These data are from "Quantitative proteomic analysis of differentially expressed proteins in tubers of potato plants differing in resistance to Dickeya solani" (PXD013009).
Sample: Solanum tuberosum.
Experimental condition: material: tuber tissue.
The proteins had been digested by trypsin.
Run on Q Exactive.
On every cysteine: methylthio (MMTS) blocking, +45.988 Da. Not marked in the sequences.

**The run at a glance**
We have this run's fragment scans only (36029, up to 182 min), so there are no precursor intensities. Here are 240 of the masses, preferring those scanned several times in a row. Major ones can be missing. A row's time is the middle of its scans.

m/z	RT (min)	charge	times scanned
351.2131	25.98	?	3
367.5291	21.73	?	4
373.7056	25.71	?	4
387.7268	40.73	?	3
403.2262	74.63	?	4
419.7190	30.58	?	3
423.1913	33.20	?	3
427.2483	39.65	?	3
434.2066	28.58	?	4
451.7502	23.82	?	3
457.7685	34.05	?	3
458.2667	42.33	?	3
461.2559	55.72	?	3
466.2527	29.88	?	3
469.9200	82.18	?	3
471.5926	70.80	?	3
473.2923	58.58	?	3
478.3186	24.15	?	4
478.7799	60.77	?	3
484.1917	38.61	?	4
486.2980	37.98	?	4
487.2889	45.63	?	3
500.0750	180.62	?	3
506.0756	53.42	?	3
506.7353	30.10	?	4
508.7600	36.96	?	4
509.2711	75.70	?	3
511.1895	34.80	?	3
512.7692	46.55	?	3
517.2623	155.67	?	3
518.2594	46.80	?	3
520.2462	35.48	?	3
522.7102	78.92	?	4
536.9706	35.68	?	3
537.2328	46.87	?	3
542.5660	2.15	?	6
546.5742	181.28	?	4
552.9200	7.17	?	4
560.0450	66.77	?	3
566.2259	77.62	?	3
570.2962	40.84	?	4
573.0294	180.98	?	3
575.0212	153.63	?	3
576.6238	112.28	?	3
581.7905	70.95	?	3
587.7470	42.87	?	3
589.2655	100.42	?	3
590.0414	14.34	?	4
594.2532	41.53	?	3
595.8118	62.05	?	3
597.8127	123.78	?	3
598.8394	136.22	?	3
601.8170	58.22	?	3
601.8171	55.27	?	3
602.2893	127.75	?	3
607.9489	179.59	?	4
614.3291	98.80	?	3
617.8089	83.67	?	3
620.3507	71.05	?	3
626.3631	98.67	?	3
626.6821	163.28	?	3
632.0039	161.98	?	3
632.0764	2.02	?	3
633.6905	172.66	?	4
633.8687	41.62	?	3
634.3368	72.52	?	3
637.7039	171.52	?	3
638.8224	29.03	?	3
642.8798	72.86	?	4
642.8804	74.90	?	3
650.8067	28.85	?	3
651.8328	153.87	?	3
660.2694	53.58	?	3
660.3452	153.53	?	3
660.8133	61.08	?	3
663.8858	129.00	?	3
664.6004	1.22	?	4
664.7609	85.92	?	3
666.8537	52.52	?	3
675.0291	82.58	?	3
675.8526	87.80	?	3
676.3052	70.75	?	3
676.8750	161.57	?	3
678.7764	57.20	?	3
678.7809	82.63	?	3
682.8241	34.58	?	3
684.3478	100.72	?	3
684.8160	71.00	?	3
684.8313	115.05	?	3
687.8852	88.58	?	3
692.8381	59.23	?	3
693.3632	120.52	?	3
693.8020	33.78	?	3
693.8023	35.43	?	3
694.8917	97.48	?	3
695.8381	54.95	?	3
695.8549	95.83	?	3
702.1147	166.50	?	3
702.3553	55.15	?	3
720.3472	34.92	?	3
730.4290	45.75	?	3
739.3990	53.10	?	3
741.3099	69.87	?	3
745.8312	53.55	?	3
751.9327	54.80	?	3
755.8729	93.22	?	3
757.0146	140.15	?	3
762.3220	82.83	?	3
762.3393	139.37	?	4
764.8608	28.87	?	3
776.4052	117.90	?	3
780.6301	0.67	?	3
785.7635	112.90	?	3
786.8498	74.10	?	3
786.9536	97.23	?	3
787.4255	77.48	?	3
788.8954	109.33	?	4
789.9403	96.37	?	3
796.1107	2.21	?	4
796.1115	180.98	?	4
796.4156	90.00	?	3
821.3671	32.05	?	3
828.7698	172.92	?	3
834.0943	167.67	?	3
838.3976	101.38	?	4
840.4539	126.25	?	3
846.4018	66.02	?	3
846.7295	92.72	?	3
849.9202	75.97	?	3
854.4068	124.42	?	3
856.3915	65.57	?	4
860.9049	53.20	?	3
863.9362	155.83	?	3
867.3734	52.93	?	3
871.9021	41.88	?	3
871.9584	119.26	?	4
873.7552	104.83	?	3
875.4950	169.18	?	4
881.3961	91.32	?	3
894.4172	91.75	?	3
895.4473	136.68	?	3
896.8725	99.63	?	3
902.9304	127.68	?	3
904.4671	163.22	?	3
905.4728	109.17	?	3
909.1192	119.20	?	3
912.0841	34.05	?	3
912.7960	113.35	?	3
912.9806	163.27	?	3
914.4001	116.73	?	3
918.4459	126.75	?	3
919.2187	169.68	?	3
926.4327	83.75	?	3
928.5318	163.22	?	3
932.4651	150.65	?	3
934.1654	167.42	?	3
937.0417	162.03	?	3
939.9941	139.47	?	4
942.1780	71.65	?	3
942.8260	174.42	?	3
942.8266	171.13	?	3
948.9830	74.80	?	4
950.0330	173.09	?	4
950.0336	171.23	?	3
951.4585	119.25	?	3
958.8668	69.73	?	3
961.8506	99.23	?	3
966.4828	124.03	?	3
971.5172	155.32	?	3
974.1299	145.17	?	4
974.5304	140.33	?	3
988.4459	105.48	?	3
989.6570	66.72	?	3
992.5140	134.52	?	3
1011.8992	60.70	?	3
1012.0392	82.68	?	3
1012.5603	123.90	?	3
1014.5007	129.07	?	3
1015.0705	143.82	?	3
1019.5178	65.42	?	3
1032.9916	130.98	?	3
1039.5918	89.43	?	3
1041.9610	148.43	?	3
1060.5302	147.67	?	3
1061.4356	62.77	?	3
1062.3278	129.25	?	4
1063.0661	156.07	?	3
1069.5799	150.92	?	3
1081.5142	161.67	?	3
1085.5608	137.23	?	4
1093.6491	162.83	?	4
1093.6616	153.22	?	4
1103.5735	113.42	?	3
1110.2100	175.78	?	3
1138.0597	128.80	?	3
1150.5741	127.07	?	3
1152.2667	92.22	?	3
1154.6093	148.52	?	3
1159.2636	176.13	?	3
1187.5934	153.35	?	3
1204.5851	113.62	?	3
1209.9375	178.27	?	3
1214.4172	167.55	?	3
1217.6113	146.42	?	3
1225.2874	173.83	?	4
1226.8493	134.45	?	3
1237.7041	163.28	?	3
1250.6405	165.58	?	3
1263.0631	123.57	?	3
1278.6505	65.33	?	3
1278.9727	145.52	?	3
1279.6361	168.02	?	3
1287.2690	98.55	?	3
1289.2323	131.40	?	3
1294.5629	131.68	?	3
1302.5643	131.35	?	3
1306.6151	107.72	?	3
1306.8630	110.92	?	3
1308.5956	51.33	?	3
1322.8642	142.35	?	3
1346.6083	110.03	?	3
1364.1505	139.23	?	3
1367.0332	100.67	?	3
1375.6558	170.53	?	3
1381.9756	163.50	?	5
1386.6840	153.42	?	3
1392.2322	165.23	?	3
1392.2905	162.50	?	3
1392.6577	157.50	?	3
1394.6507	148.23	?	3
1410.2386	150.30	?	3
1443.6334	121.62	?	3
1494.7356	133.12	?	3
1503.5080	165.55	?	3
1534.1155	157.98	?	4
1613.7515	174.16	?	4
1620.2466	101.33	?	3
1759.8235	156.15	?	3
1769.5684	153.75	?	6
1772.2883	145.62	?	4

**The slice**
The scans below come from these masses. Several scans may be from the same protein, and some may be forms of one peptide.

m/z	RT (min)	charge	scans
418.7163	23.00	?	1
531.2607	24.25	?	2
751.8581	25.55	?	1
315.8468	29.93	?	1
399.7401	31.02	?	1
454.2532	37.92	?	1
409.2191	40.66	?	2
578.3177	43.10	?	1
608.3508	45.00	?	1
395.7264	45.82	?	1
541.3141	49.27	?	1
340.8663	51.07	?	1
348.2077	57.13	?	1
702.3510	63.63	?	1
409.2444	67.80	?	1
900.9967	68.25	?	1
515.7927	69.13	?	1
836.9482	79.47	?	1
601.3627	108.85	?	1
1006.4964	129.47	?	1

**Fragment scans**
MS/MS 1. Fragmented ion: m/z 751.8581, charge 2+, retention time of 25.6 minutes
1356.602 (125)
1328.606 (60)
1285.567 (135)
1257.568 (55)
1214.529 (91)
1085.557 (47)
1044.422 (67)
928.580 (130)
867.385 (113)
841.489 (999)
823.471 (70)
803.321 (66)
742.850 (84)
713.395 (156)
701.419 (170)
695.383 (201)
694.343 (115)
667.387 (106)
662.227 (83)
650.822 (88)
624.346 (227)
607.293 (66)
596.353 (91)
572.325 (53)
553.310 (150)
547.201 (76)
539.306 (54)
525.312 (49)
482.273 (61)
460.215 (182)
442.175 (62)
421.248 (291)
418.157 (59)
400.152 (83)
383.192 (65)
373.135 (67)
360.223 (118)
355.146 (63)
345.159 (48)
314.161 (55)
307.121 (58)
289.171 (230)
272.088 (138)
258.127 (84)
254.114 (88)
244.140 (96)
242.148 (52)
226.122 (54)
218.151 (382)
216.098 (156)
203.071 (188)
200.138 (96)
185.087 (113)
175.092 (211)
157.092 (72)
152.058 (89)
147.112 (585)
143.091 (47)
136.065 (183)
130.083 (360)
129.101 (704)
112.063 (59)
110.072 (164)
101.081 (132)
Hits:
- DSSQEDPREVAAAK, very high
Protein: Succinate--CoA ligase [ADP-forming] subunit beta, mitochondrial (KY290_029507, A0ABQ7UKY0)
Marked peaks: 129.101 y1-H2O; 147.112 y1; 200.138 y2-H2O; 218.151 y2; 242.148 int. VAA; 272.088 b3-H2O; 360.223 y4; 373.135 int. QED; 418.157 b4; 421.248 y8^2+; 482.273 int. PREV; 547.201 b5; 553.310 int. PREVA; 624.346 int. PREVAA; 650.822 y12^2+; 662.227 b6; 694.343 y13^2+; 742.850 precursor-H2O^2+; 823.471 y8-H2O; 841.489 y8; 1044.422 b9; 1085.557 y10; 1214.529 b11; 1257.568 a12; 1285.567 b12; 1328.606 a13; 1356.602 b13

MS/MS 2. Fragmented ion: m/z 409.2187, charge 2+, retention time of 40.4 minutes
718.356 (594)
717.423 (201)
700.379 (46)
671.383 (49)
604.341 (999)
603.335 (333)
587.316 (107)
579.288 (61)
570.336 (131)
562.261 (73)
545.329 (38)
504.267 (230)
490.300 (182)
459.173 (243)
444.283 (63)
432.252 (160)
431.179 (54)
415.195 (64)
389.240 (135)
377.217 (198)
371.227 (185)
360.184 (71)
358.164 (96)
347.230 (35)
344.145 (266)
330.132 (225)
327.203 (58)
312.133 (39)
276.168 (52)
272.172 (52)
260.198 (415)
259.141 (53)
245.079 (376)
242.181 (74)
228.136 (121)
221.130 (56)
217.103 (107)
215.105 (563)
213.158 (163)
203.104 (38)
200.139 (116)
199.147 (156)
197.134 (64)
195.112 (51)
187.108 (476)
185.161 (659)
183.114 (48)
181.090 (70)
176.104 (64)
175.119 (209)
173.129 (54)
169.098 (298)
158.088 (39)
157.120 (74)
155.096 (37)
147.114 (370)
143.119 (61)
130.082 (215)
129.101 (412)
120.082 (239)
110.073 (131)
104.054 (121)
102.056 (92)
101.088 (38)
Hits:
- VDVDELK, very high
Protein: Thioredoxin domain-containing protein (KY290_022789, A0ABQ7V5F7)
Marked peaks: 102.056 E immonium; 129.101 y1-H2O; 147.114 y1; 187.108 a2; 215.105 b2; 260.198 y2; 330.132 int. DVD; 344.145 int. VDE; 358.164 int. DEL; 371.227 y3-H2O; 389.240 y3; 459.173 int. DVDE; 504.267 y4; 603.335 y5; 718.356 y6

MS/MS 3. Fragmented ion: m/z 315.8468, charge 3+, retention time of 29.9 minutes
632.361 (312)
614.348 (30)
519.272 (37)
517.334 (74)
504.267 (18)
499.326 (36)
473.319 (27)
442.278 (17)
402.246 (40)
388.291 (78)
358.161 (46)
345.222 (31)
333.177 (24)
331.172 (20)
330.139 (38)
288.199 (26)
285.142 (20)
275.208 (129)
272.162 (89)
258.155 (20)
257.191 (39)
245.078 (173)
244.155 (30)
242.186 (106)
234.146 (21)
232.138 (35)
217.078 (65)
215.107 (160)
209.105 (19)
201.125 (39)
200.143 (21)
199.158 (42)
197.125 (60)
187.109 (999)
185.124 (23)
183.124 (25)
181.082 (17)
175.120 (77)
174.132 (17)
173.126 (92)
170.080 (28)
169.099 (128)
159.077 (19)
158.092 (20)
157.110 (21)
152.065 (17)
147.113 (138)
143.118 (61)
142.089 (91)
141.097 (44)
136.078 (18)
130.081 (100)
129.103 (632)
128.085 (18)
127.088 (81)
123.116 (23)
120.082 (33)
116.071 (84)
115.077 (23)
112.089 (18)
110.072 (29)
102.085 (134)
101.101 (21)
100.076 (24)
Compared with scan 2, this peptide measures about 128.10 Da heavier. Shared peaks include that scan's b2 and y1. Moved by the same mass: that scan's y2 to 388.291 (y3 here), y3 to 517.334 (y4 here), y4 to 632.361 (y5 here).
Hits:
- VDVDELKK, very high
Protein: Thioredoxin domain-containing protein (KY290_022789, A0ABQ7V5F7)
Marked peaks: 129.103 y1-H2O; 147.113 y1; 187.109 a2; 215.107 b2; 275.208 y2; 358.161 int. DEL; 388.291 y3; 499.326 y4-H2O; 517.334 y4; 614.348 y5-H2O; 632.361 y5

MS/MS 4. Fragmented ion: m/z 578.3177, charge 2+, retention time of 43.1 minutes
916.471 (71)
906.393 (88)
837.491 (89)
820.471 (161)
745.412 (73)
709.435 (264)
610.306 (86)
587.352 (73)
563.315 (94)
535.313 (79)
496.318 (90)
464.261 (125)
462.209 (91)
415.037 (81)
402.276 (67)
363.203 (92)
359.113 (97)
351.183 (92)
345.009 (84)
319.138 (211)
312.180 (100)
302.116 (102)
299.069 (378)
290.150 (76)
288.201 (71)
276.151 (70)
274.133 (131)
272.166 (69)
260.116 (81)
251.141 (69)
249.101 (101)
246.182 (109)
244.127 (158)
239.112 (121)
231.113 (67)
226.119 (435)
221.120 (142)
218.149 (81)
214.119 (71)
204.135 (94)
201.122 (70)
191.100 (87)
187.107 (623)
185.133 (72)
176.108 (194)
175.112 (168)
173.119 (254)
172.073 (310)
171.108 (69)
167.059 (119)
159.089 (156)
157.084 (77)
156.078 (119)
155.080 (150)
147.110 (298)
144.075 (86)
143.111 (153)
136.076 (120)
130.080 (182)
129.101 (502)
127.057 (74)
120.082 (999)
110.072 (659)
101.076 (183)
Hits:
- NGFQGGVHIVK, very high
Protein: Succinate--CoA ligase [ADP-forming] subunit beta, mitochondrial (KY290_029507, A0ABQ7UKY0)
Marked peaks: 110.072 H immonium; 120.082 F immonium; 129.101 y1-H2O; 144.075 a2; 147.110 y1; 172.073 b2; 214.119 int. GGV; 246.182 y2; 302.116 b3-NH3; 319.138 b3; 496.318 y4; 709.435 y7; 820.471 y8-NH3; 837.491 y8

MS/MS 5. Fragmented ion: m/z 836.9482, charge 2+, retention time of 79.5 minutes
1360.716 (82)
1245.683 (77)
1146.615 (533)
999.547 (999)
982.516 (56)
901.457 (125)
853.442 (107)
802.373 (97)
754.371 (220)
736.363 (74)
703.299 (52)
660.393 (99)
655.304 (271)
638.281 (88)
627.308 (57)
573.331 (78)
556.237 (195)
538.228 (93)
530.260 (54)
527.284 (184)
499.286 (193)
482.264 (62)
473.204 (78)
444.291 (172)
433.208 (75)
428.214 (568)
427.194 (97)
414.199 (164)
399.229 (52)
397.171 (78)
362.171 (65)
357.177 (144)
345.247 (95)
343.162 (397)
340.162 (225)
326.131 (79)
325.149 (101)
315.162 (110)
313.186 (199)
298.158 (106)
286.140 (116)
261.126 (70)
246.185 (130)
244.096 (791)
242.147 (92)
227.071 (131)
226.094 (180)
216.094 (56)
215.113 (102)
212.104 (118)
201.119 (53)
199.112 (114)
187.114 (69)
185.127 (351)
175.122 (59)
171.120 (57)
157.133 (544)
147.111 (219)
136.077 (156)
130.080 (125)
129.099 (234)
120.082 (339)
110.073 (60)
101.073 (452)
Hits:
- AIQDVFPNQSEVVVK, very high
Protein: Succinate--CoA ligase [ADP-forming] subunit beta, mitochondrial (KY290_029507, A0ABQ7UKY0)
Marked peaks: 120.082 F immonium; 147.111 y1; 157.133 a2; 185.127 b2; 212.104 int. PN; 246.185 y2; 313.186 b3; 340.162 int. PNQ; 343.162 int. QDV; 345.247 y3; 357.177 int. IQD; 362.171 int. DVF; 427.194 int. PNQS; 428.214 b4; 499.286 a5; 527.284 b5; 556.237 int. PNQSE; 655.304 int. PNQSEV; 660.393 y6; 736.363 y13-NH3^2+; 754.371 b7-NH3; 982.516 y9-NH3; 999.547 y9; 1146.615 y10; 1245.683 y11; 1360.716 y12

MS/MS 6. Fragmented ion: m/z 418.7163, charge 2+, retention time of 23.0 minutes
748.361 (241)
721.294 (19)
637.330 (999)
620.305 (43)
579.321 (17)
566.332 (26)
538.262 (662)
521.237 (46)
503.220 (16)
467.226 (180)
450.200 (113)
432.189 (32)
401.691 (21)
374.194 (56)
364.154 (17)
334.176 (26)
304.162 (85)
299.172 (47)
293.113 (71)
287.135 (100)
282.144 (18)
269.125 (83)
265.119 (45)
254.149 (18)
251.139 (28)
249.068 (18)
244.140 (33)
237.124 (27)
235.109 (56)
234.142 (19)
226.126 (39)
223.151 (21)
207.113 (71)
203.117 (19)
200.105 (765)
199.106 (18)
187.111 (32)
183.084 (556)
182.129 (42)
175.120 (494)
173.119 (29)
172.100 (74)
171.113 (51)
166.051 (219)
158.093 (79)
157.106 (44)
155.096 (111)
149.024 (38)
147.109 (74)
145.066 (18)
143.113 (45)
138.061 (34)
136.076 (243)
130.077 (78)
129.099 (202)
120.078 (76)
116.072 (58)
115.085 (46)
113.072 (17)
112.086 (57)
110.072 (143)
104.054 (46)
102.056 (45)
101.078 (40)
Hits:
- AQVAYER, very high
Protein: 60S ribosomal protein L13a (LOC102584826, Q3HRW1)
Marked peaks: 102.056 E immonium; 112.086 R-NH3 immonium; 136.076 Y immonium; 158.093 y1-NH3; 171.113 int. VA; 175.120 y1; 200.105 b2; 207.113 int. AY-CO; 235.109 int. AY; 265.119 int. YE-CO; 282.144 b3-NH3; 287.135 y2-NH3; 293.113 int. YE; 299.172 b3; 304.162 y2; 334.176 int. VAY; 364.154 int. AYE; 374.194 y6-H2O^2+; 450.200 y3-NH3; 467.226 y3; 521.237 y4-NH3; 538.262 y4; 620.305 y5-NH3; 637.330 y5; 748.361 y6-NH3

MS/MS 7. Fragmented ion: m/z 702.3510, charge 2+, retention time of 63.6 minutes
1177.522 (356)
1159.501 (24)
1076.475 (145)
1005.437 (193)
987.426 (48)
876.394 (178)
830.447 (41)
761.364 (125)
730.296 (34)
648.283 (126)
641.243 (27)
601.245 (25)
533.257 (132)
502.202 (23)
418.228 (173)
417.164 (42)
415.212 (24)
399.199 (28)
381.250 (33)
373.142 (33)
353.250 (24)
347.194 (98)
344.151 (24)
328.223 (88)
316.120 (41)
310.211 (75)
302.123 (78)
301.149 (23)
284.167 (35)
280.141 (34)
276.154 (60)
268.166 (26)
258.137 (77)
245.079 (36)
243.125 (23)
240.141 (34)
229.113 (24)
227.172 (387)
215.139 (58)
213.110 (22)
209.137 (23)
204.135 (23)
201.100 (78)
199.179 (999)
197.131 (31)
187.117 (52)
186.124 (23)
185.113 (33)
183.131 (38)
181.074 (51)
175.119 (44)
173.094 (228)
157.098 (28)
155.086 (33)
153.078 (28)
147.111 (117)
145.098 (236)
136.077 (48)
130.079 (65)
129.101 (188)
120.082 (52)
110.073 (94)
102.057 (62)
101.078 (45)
Hits:
- LITAEDLDDAAEK, very high
Protein: Succinate--CoA ligase [ADP-forming] subunit beta, mitochondrial (KY290_029507, A0ABQ7UKY0)
Marked peaks: 129.101 y1-H2O; 147.111 y1; 199.179 a2; 215.139 int. IT; 227.172 b2; 276.154 y2; 310.211 b3-H2O; 328.223 b3; 347.194 y3; 381.250 b4-H2O; 417.164 int. TAED; 418.228 y4; 533.257 y5; 648.283 y6; 761.364 y7; 876.394 y8; 987.426 y9-H2O; 1005.437 y9; 1076.475 y10; 1159.501 y11-H2O; 1177.522 y11

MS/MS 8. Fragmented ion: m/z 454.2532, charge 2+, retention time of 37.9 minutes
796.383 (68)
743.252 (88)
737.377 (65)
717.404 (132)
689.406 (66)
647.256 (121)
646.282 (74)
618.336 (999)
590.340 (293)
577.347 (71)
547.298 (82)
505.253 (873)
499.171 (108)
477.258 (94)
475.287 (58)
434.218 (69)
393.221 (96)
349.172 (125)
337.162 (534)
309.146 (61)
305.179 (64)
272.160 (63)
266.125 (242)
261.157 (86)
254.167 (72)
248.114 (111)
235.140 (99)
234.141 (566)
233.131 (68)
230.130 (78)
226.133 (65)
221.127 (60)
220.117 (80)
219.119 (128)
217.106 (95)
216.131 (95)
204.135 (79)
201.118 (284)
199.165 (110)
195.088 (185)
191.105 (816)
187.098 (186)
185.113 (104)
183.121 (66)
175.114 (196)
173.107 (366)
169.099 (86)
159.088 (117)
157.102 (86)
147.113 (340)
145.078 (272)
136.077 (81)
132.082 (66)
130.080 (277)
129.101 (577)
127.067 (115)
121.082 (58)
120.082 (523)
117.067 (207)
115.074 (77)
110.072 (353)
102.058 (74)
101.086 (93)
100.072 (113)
Hits:
- HGAAPAIVTA, very high
Protein: Thioredoxin domain-containing protein (KY290_022789, A0ABQ7V5F7)
Marked peaks: 110.072 H immonium; 191.105 y2; 195.088 b2; 248.114 b3-H2O; 266.125 b3; 272.160 y3-H2O; 337.162 b4; 434.218 b5; 477.258 a6; 505.253 b6; 590.340 a7; 618.336 b7; 689.406 a8; 717.404 b8

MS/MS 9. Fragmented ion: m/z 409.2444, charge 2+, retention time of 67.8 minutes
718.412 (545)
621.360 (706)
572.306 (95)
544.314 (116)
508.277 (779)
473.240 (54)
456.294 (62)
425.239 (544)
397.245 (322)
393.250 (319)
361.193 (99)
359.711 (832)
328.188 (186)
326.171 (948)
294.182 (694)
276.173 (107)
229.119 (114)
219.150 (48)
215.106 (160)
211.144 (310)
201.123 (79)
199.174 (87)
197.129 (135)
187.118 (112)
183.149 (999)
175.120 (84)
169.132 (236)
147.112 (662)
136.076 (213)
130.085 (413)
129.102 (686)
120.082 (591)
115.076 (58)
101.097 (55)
Hits:
- VPIDVFK, very high
Protein: Succinate--CoA ligase [ADP-forming] subunit beta, mitochondrial (KY290_029507, A0ABQ7UKY0)
Marked peaks: 120.082 F immonium; 129.102 y1-H2O; 130.085 y1-NH3; 147.112 y1; 169.132 a2; 183.149 int. PI-CO; 197.129 b2; 201.123 int. ID-CO; 211.144 int. PI; 229.119 int. ID; 276.173 y2-H2O; 294.182 y2; 326.171 int. PID; 328.188 int. IDV; 359.711 y6^2+; 393.250 y3; 397.245 a4; 425.239 b4; 508.277 y4; 572.306 int. PIDVF; 621.360 y5; 718.412 y6

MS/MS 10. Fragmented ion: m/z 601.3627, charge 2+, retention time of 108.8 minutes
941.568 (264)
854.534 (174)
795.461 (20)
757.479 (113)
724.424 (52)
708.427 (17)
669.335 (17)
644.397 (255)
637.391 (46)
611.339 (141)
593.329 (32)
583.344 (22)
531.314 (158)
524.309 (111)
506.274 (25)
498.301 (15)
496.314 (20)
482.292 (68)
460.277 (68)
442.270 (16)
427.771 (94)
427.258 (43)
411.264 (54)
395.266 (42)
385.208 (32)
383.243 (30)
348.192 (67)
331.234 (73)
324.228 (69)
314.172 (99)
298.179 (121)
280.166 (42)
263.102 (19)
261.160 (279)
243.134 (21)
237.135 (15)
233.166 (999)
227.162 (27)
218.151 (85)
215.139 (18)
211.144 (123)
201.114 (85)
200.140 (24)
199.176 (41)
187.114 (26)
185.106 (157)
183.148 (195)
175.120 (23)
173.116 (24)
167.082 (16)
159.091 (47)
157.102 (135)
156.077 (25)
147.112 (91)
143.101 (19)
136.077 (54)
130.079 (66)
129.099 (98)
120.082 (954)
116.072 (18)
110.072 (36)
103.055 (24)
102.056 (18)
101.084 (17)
Hits:
- FISPILAEIAK, very high
Protein: Thioredoxin domain-containing protein (KY290_022789, A0ABQ7V5F7)
Marked peaks: 102.056 E immonium; 120.082 F immonium; 147.112 y1; 183.148 int. PI-CO; 200.140 y2-H2O; 211.144 int. PI; 215.139 int. EI-CO; 218.151 y2; 233.166 a2; 243.134 int. EI; 261.160 b2; 280.166 int. ISP-H2O; 298.179 int. ISP; 314.172 int. LAE; 324.228 int. PIL; 331.234 y3; 348.192 b3; 385.208 int. AEIA; 395.266 int. PILA; 411.264 int. ISPI; 427.258 int. ILAE; 427.771 y8^2+; 442.270 y4-H2O; 460.277 y4; 524.309 int. PILAE; 531.314 y5; 637.391 int. PILAEI; 644.397 y6; 757.479 y7; 854.534 y8; 941.568 y9

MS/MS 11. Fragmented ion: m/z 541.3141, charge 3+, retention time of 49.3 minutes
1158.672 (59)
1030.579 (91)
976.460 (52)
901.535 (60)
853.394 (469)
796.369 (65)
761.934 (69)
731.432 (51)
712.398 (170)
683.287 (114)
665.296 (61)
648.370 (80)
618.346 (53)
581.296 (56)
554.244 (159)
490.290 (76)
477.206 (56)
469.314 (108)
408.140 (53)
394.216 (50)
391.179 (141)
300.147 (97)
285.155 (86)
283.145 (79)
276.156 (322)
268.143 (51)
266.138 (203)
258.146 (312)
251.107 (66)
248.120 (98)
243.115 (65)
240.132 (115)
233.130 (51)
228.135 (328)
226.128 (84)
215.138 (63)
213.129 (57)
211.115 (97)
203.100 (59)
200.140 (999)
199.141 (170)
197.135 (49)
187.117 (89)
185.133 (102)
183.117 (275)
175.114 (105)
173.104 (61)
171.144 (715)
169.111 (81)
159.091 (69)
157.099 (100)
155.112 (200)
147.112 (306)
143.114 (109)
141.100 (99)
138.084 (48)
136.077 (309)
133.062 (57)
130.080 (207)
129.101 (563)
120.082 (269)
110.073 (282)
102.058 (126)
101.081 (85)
Hits:
- VVGAHKEGLLQTIEK, very high
Protein: Thioredoxin domain-containing protein (KY290_022789, A0ABQ7V5F7)
Marked peaks: 110.073 H immonium; 129.101 y1-H2O; 147.112 y1; 258.146 y2-H2O; 276.156 y2; 490.290 y4; 618.346 y5; 648.370 y11^2+; 712.398 y13^2+; 731.432 y6; 761.934 y14^2+; 901.535 y8; 1030.579 y9; 1158.672 y10
Further peaks fit a co-eluting peptide: NLGLEYDEK (2+, m/z 540.76): 228.135 b2; 285.155 b3; 554.244 y4; 683.287 y5; 796.369 y6; 853.394 y7

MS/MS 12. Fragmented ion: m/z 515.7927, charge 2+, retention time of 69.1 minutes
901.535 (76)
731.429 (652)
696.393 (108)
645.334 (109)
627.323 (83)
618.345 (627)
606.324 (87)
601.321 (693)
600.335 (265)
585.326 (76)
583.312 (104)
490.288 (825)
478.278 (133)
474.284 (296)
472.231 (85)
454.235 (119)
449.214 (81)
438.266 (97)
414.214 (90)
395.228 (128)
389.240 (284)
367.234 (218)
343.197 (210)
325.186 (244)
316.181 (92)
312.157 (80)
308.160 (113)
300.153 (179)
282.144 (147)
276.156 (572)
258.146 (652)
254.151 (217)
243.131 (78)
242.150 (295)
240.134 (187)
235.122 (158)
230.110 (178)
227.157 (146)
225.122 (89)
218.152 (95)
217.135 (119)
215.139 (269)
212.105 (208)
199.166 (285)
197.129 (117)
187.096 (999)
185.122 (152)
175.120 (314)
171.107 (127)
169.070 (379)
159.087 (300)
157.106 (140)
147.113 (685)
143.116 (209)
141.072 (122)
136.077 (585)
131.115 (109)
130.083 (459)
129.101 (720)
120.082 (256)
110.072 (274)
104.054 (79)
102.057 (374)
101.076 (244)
Relative to scan 11, this peptide measures about 591.35 Da lighter. Recurring here: that scan's y1, y2, y4, y5, y6 and y8.
Hits:
- EGLLQTIEK, very high
Protein: Thioredoxin domain-containing protein (KY290_022789, A0ABQ7V5F7)
Marked peaks: 102.057 a1; 129.101 y1-H2O; 147.113 y1; 258.146 y2-H2O; 276.156 y2; 282.144 b3-H2O; 300.153 b3; 325.186 int. LQT-H2O; 343.197 int. LQT; 389.240 y3; 395.228 b4-H2O; 490.288 y4; 600.335 y5-H2O; 601.321 y5-NH3; 618.345 y5; 731.429 y6; 901.535 y8

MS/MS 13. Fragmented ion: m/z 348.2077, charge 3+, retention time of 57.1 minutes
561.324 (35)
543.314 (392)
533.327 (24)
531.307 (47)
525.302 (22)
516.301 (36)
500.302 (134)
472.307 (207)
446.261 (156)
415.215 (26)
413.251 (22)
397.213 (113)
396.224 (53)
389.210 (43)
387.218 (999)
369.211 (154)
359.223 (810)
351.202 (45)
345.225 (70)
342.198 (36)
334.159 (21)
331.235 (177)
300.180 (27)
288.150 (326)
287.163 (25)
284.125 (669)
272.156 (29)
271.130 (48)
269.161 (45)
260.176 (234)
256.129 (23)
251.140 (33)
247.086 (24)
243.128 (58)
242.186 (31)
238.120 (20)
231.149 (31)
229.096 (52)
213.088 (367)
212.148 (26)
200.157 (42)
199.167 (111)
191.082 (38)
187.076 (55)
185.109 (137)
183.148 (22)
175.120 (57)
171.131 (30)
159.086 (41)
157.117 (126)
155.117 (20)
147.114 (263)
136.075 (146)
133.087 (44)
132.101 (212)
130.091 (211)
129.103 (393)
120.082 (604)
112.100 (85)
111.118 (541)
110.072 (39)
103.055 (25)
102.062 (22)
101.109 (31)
Hits:
- RMVIPDALK, very high
Protein: 60S ribosomal protein L13a (LOC102584826, Q3HRW1)
Marked peaks: 101.109 K immonium; 129.103 y1-H2O; 147.114 y1; 185.109 b3-H2O^2+; 213.088 int. PD; 242.186 y2-H2O; 284.125 int. PDA; 288.150 b2; 331.235 y3; 359.223 a3; 369.211 b3-H2O; 387.218 b3; 446.261 y4; 472.307 a4; 500.302 b4; 525.302 y5-H2O; 543.314 y5

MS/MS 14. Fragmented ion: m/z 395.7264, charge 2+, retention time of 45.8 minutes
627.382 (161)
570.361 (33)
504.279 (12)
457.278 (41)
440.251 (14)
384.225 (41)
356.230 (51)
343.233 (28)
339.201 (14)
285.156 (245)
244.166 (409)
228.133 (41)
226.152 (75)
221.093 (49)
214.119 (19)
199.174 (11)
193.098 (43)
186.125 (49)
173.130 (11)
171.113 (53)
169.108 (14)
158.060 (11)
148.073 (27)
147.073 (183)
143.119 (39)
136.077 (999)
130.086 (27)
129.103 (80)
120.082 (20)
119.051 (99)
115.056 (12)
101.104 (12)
Hits:
- YGINVPK, very high
Protein: Succinate--CoA ligase [ADP-forming] subunit beta, mitochondrial (KY290_029507, A0ABQ7UKY0)
Marked peaks: 129.103 y1-H2O; 130.086 y1-NH3; 136.077 Y immonium; 143.119 int. GI-CO; 171.113 int. GI; 186.125 int. NV-CO; 193.098 a2; 214.119 int. NV; 221.093 b2; 228.133 int. IN; 244.166 y2; 285.156 int. GIN; 343.233 y3; 384.225 int. GINV; 440.251 y4-NH3; 457.278 y4; 570.361 y5; 627.382 y6

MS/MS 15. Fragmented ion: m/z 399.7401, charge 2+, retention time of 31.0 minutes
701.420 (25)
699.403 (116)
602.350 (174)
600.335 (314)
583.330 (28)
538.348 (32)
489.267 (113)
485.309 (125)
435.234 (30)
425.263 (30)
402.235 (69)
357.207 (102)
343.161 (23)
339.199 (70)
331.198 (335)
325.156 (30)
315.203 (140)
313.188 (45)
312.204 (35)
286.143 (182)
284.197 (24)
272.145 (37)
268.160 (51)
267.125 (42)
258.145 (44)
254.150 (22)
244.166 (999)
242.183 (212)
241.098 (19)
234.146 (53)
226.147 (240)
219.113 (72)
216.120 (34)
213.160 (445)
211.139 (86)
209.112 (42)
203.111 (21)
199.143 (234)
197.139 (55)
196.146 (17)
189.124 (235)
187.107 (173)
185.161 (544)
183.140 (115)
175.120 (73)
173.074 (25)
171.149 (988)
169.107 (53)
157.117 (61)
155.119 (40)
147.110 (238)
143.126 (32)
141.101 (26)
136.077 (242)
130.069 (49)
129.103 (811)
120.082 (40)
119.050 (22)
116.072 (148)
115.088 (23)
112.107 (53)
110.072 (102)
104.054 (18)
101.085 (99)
Hits:
- VVDGLAPK, high
Protein: Succinate--CoA ligase [ADP-forming] subunit beta, mitochondrial (KY290_029507, A0ABQ7UKY0)
Marked peaks: 129.103 y1-H2O; 147.110 y1; 171.149 a2; 199.143 b2; 244.166 y2; 315.203 y3; 485.309 y5; 600.335 y6; 699.403 y7

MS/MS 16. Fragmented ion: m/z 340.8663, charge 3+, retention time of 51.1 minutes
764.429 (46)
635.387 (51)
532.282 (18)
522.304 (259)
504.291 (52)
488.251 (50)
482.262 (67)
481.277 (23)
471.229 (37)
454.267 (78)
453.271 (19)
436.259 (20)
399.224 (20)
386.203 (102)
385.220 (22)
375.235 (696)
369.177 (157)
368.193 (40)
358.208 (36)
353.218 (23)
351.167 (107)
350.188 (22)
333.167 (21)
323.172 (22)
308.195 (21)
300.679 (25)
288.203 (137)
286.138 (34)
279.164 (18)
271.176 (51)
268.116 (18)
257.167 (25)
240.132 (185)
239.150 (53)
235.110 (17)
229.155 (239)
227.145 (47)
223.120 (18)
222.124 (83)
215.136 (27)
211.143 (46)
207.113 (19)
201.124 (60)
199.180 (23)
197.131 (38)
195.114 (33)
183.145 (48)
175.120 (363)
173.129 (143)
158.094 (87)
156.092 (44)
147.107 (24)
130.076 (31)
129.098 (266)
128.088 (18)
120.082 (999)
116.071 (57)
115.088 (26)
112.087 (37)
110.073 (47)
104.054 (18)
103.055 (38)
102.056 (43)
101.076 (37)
Hits:
- QKEIFSLR, very high
Protein: Succinate--CoA ligase [ADP-forming] subunit beta, mitochondrial (KY290_029507, A0ABQ7UKY0)
Marked peaks: 102.056 E immonium; 112.087 R-NH3 immonium; 120.082 F immonium; 158.094 y1-NH3; 173.129 int. SL-CO; 175.120 y1; 201.124 int. SL; 207.113 int. FS-CO; 235.110 int. FS; 239.150 b2-H2O; 240.132 b2-NH3; 271.176 y2-NH3; 288.203 y2; 358.208 a3; 368.193 b3-H2O; 369.177 b3-NH3; 375.235 y3; 386.203 b3; 481.277 b4-H2O; 482.262 b4-NH3; 504.291 y4-H2O; 522.304 y4; 635.387 y5; 764.429 y6

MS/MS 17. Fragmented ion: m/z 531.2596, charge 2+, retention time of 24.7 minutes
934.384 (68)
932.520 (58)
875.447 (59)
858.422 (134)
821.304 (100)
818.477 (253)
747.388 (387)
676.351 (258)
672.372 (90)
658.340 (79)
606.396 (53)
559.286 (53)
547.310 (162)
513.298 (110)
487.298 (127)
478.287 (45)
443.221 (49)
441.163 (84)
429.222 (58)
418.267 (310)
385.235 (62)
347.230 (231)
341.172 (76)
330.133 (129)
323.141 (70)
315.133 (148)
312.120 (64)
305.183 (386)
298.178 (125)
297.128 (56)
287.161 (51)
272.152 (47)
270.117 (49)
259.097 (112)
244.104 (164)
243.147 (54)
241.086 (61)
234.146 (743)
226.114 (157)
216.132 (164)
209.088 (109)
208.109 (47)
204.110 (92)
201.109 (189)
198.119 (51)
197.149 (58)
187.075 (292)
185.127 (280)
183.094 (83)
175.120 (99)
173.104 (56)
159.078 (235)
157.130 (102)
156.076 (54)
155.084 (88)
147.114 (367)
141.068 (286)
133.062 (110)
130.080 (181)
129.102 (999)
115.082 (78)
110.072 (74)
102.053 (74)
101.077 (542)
Hits:
- ADQAEEIASK, very high
Protein: Succinate--CoA ligase [ADP-forming] subunit beta, mitochondrial (KY290_029507, A0ABQ7UKY0)
Marked peaks: 129.102 y1-H2O; 147.114 y1; 159.078 a2; 216.132 y2-H2O; 234.146 y2; 305.183 y3; 312.120 int. AEE-H2O; 315.133 b3; 330.133 int. AEE; 418.267 y4; 429.222 y8-H2O^2+; 547.310 y5; 658.340 y6-H2O; 676.351 y6; 747.388 y7; 858.422 y8-NH3; 875.447 y8

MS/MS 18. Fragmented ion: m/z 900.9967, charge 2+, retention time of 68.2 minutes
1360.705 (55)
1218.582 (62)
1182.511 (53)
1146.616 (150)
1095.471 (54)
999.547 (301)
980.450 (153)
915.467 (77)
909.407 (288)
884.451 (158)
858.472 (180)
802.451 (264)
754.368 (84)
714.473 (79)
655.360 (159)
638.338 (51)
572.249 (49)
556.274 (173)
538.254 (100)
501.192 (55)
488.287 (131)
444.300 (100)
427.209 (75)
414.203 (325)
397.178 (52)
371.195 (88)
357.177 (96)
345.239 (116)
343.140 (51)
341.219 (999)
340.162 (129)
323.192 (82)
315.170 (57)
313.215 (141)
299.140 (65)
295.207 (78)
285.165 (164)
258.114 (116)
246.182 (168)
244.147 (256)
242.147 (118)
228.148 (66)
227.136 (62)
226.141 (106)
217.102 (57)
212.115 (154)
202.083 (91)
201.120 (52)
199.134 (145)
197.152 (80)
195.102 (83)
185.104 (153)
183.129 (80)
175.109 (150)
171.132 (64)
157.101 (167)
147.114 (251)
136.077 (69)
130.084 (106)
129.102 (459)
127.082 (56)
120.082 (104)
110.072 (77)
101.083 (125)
Relative to scan 5, this peptide measures about 128.10 Da heavier. Shared peaks include scan 5's y1, y2, y9, y10 and y12.
Hits:
- KAIQDVFPNQSEVVVK, high
Protein: Succinate--CoA ligase [ADP-forming] subunit beta, mitochondrial (KY290_029507, A0ABQ7UKY0)
Marked peaks: 120.082 F immonium; 129.102 y1-H2O; 130.084 y1-NH3; 147.114 y1; 246.182 y2; 802.451 b7; 999.547 y9; 1146.616 y10; 1360.705 y12

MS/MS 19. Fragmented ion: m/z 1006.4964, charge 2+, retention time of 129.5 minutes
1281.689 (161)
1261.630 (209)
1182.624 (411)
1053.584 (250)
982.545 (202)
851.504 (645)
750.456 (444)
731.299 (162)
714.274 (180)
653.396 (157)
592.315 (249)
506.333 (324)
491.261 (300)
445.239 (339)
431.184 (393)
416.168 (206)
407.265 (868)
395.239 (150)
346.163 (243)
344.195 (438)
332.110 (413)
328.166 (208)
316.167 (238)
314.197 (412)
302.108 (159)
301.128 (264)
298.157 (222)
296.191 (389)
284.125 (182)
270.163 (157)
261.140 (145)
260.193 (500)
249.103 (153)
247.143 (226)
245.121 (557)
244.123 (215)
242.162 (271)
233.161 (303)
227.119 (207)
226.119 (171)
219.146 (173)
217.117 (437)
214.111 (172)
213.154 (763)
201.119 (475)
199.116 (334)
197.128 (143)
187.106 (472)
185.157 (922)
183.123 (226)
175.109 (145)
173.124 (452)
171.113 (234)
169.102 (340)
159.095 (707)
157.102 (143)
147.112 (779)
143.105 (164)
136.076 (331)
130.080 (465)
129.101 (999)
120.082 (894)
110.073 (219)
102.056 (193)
Hits:
- VSEDWNVEAMPTFVFIK, very high
Protein: Thioredoxin domain-containing protein (KY290_022789, A0ABQ7V5F7)
Marked peaks: 102.056 E immonium; 120.082 F immonium; 129.101 y1-H2O; 147.112 y1; 187.106 b2; 260.193 y2; 332.110 int. SED; 407.265 y3; 431.184 b4; 506.333 y4; 592.315 int. PTFVF; 653.396 y5; 714.274 b6-NH3; 731.299 b6; 851.504 y7; 982.545 y8; 1053.584 y9; 1182.624 y10; 1281.689 y11

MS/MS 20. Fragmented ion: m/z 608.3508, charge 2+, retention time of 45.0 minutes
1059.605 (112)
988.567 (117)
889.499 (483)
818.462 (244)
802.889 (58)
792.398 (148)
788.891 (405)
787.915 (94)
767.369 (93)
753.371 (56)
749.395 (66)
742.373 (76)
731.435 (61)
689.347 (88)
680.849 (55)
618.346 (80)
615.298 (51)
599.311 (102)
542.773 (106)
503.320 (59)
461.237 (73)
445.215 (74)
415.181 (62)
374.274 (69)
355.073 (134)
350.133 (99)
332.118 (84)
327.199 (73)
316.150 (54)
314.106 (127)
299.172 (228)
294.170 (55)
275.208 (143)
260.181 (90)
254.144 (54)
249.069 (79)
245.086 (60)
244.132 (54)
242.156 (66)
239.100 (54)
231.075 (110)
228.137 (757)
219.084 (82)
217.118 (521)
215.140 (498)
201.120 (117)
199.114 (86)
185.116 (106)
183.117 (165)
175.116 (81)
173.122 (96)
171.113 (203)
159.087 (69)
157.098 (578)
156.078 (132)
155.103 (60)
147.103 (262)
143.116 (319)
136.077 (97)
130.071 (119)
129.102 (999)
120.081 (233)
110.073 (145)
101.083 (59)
Hits:
- GVAVASLDEVKK, very high
Protein: Succinate--CoA ligase [ADP-forming] subunit beta, mitochondrial (KY290_029507, A0ABQ7UKY0)
Marked peaks: 129.102 a2; 157.098 b2; 228.137 b3; 275.208 y2; 316.150 int. SLD; 327.199 b4; 374.274 y3; 503.320 y4; 618.346 y5; 731.435 y6; 818.462 y7; 889.499 y8; 988.567 y9; 1059.605 y10

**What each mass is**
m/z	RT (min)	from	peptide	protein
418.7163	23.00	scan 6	AQVAYER	60S ribosomal protein L13a (Q3HRW1)
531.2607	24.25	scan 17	ADQAEEIASK	Succinate--CoA ligase [ADP-forming] subunit beta, mitochondrial (A0ABQ7UKY0)
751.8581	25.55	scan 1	DSSQEDPREVAAAK	Succinate--CoA ligase [ADP-forming] subunit beta, mitochondrial (A0ABQ7UKY0)
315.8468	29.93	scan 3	VDVDELKK	Thioredoxin domain-containing protein (A0ABQ7V5F7)
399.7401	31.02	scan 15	VVDGLAPK	Succinate--CoA ligase [ADP-forming] subunit beta, mitochondrial (A0ABQ7UKY0)
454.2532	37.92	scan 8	HGAAPAIVTA	Thioredoxin domain-containing protein (A0ABQ7V5F7)
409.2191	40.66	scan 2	VDVDELK	Thioredoxin domain-containing protein (A0ABQ7V5F7)
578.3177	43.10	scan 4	NGFQGGVHIVK	Succinate--CoA ligase [ADP-forming] subunit beta, mitochondrial (A0ABQ7UKY0)
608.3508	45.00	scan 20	GVAVASLDEVKK	Succinate--CoA ligase [ADP-forming] subunit beta, mitochondrial (A0ABQ7UKY0)
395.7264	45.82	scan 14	YGINVPK	Succinate--CoA ligase [ADP-forming] subunit beta, mitochondrial (A0ABQ7UKY0)
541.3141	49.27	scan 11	VVGAHKEGLLQTIEK	Thioredoxin domain-containing protein (A0ABQ7V5F7)
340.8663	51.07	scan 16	QKEIFSLR	Succinate--CoA ligase [ADP-forming] subunit beta, mitochondrial (A0ABQ7UKY0)
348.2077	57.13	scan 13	RMVIPDALK	60S ribosomal protein L13a (Q3HRW1)
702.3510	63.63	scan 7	LITAEDLDDAAEK	Succinate--CoA ligase [ADP-forming] subunit beta, mitochondrial (A0ABQ7UKY0)
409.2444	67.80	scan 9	VPIDVFK	Succinate--CoA ligase [ADP-forming] subunit beta, mitochondrial (A0ABQ7UKY0)
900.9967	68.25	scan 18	KAIQDVFPNQSEVVVK	Succinate--CoA ligase [ADP-forming] subunit beta, mitochondrial (A0ABQ7UKY0)
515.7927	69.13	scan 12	EGLLQTIEK	Thioredoxin domain-containing protein (A0ABQ7V5F7)
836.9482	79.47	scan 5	AIQDVFPNQSEVVVK	Succinate--CoA ligase [ADP-forming] subunit beta, mitochondrial (A0ABQ7UKY0)
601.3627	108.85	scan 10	FISPILAEIAK	Thioredoxin domain-containing protein (A0ABQ7V5F7)
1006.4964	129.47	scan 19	VSEDWNVEAMPTFVFIK	Thioredoxin domain-containing protein (A0ABQ7V5F7)

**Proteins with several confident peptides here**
- Scans 1, 4, 5, 7, 9, 14, 15, 16, 17, 18 and 20: 11 peptides of Succinate--CoA ligase [ADP-forming] subunit beta, mitochondrial (KY290_029507, A0ABQ7UKY0). These scans cover residues 42-75, 90-110, 182-188, 198-205, 261-282 and 403-415 of its 421 residues.
- Scans 2, 3, 8, 10, 11, 12 and 19: 7 peptides of Thioredoxin domain-containing protein (KY290_022789, A0ABQ7V5F7). These scans cover residues 47-57, 67-91 and 99-123 of its 123 residues.
- Scans 6 and 13: 2 peptides of 60S ribosomal protein L13a (LOC102584826, Q3HRW1). These scans cover residues 122-130 and 169-175 of its 206 residues.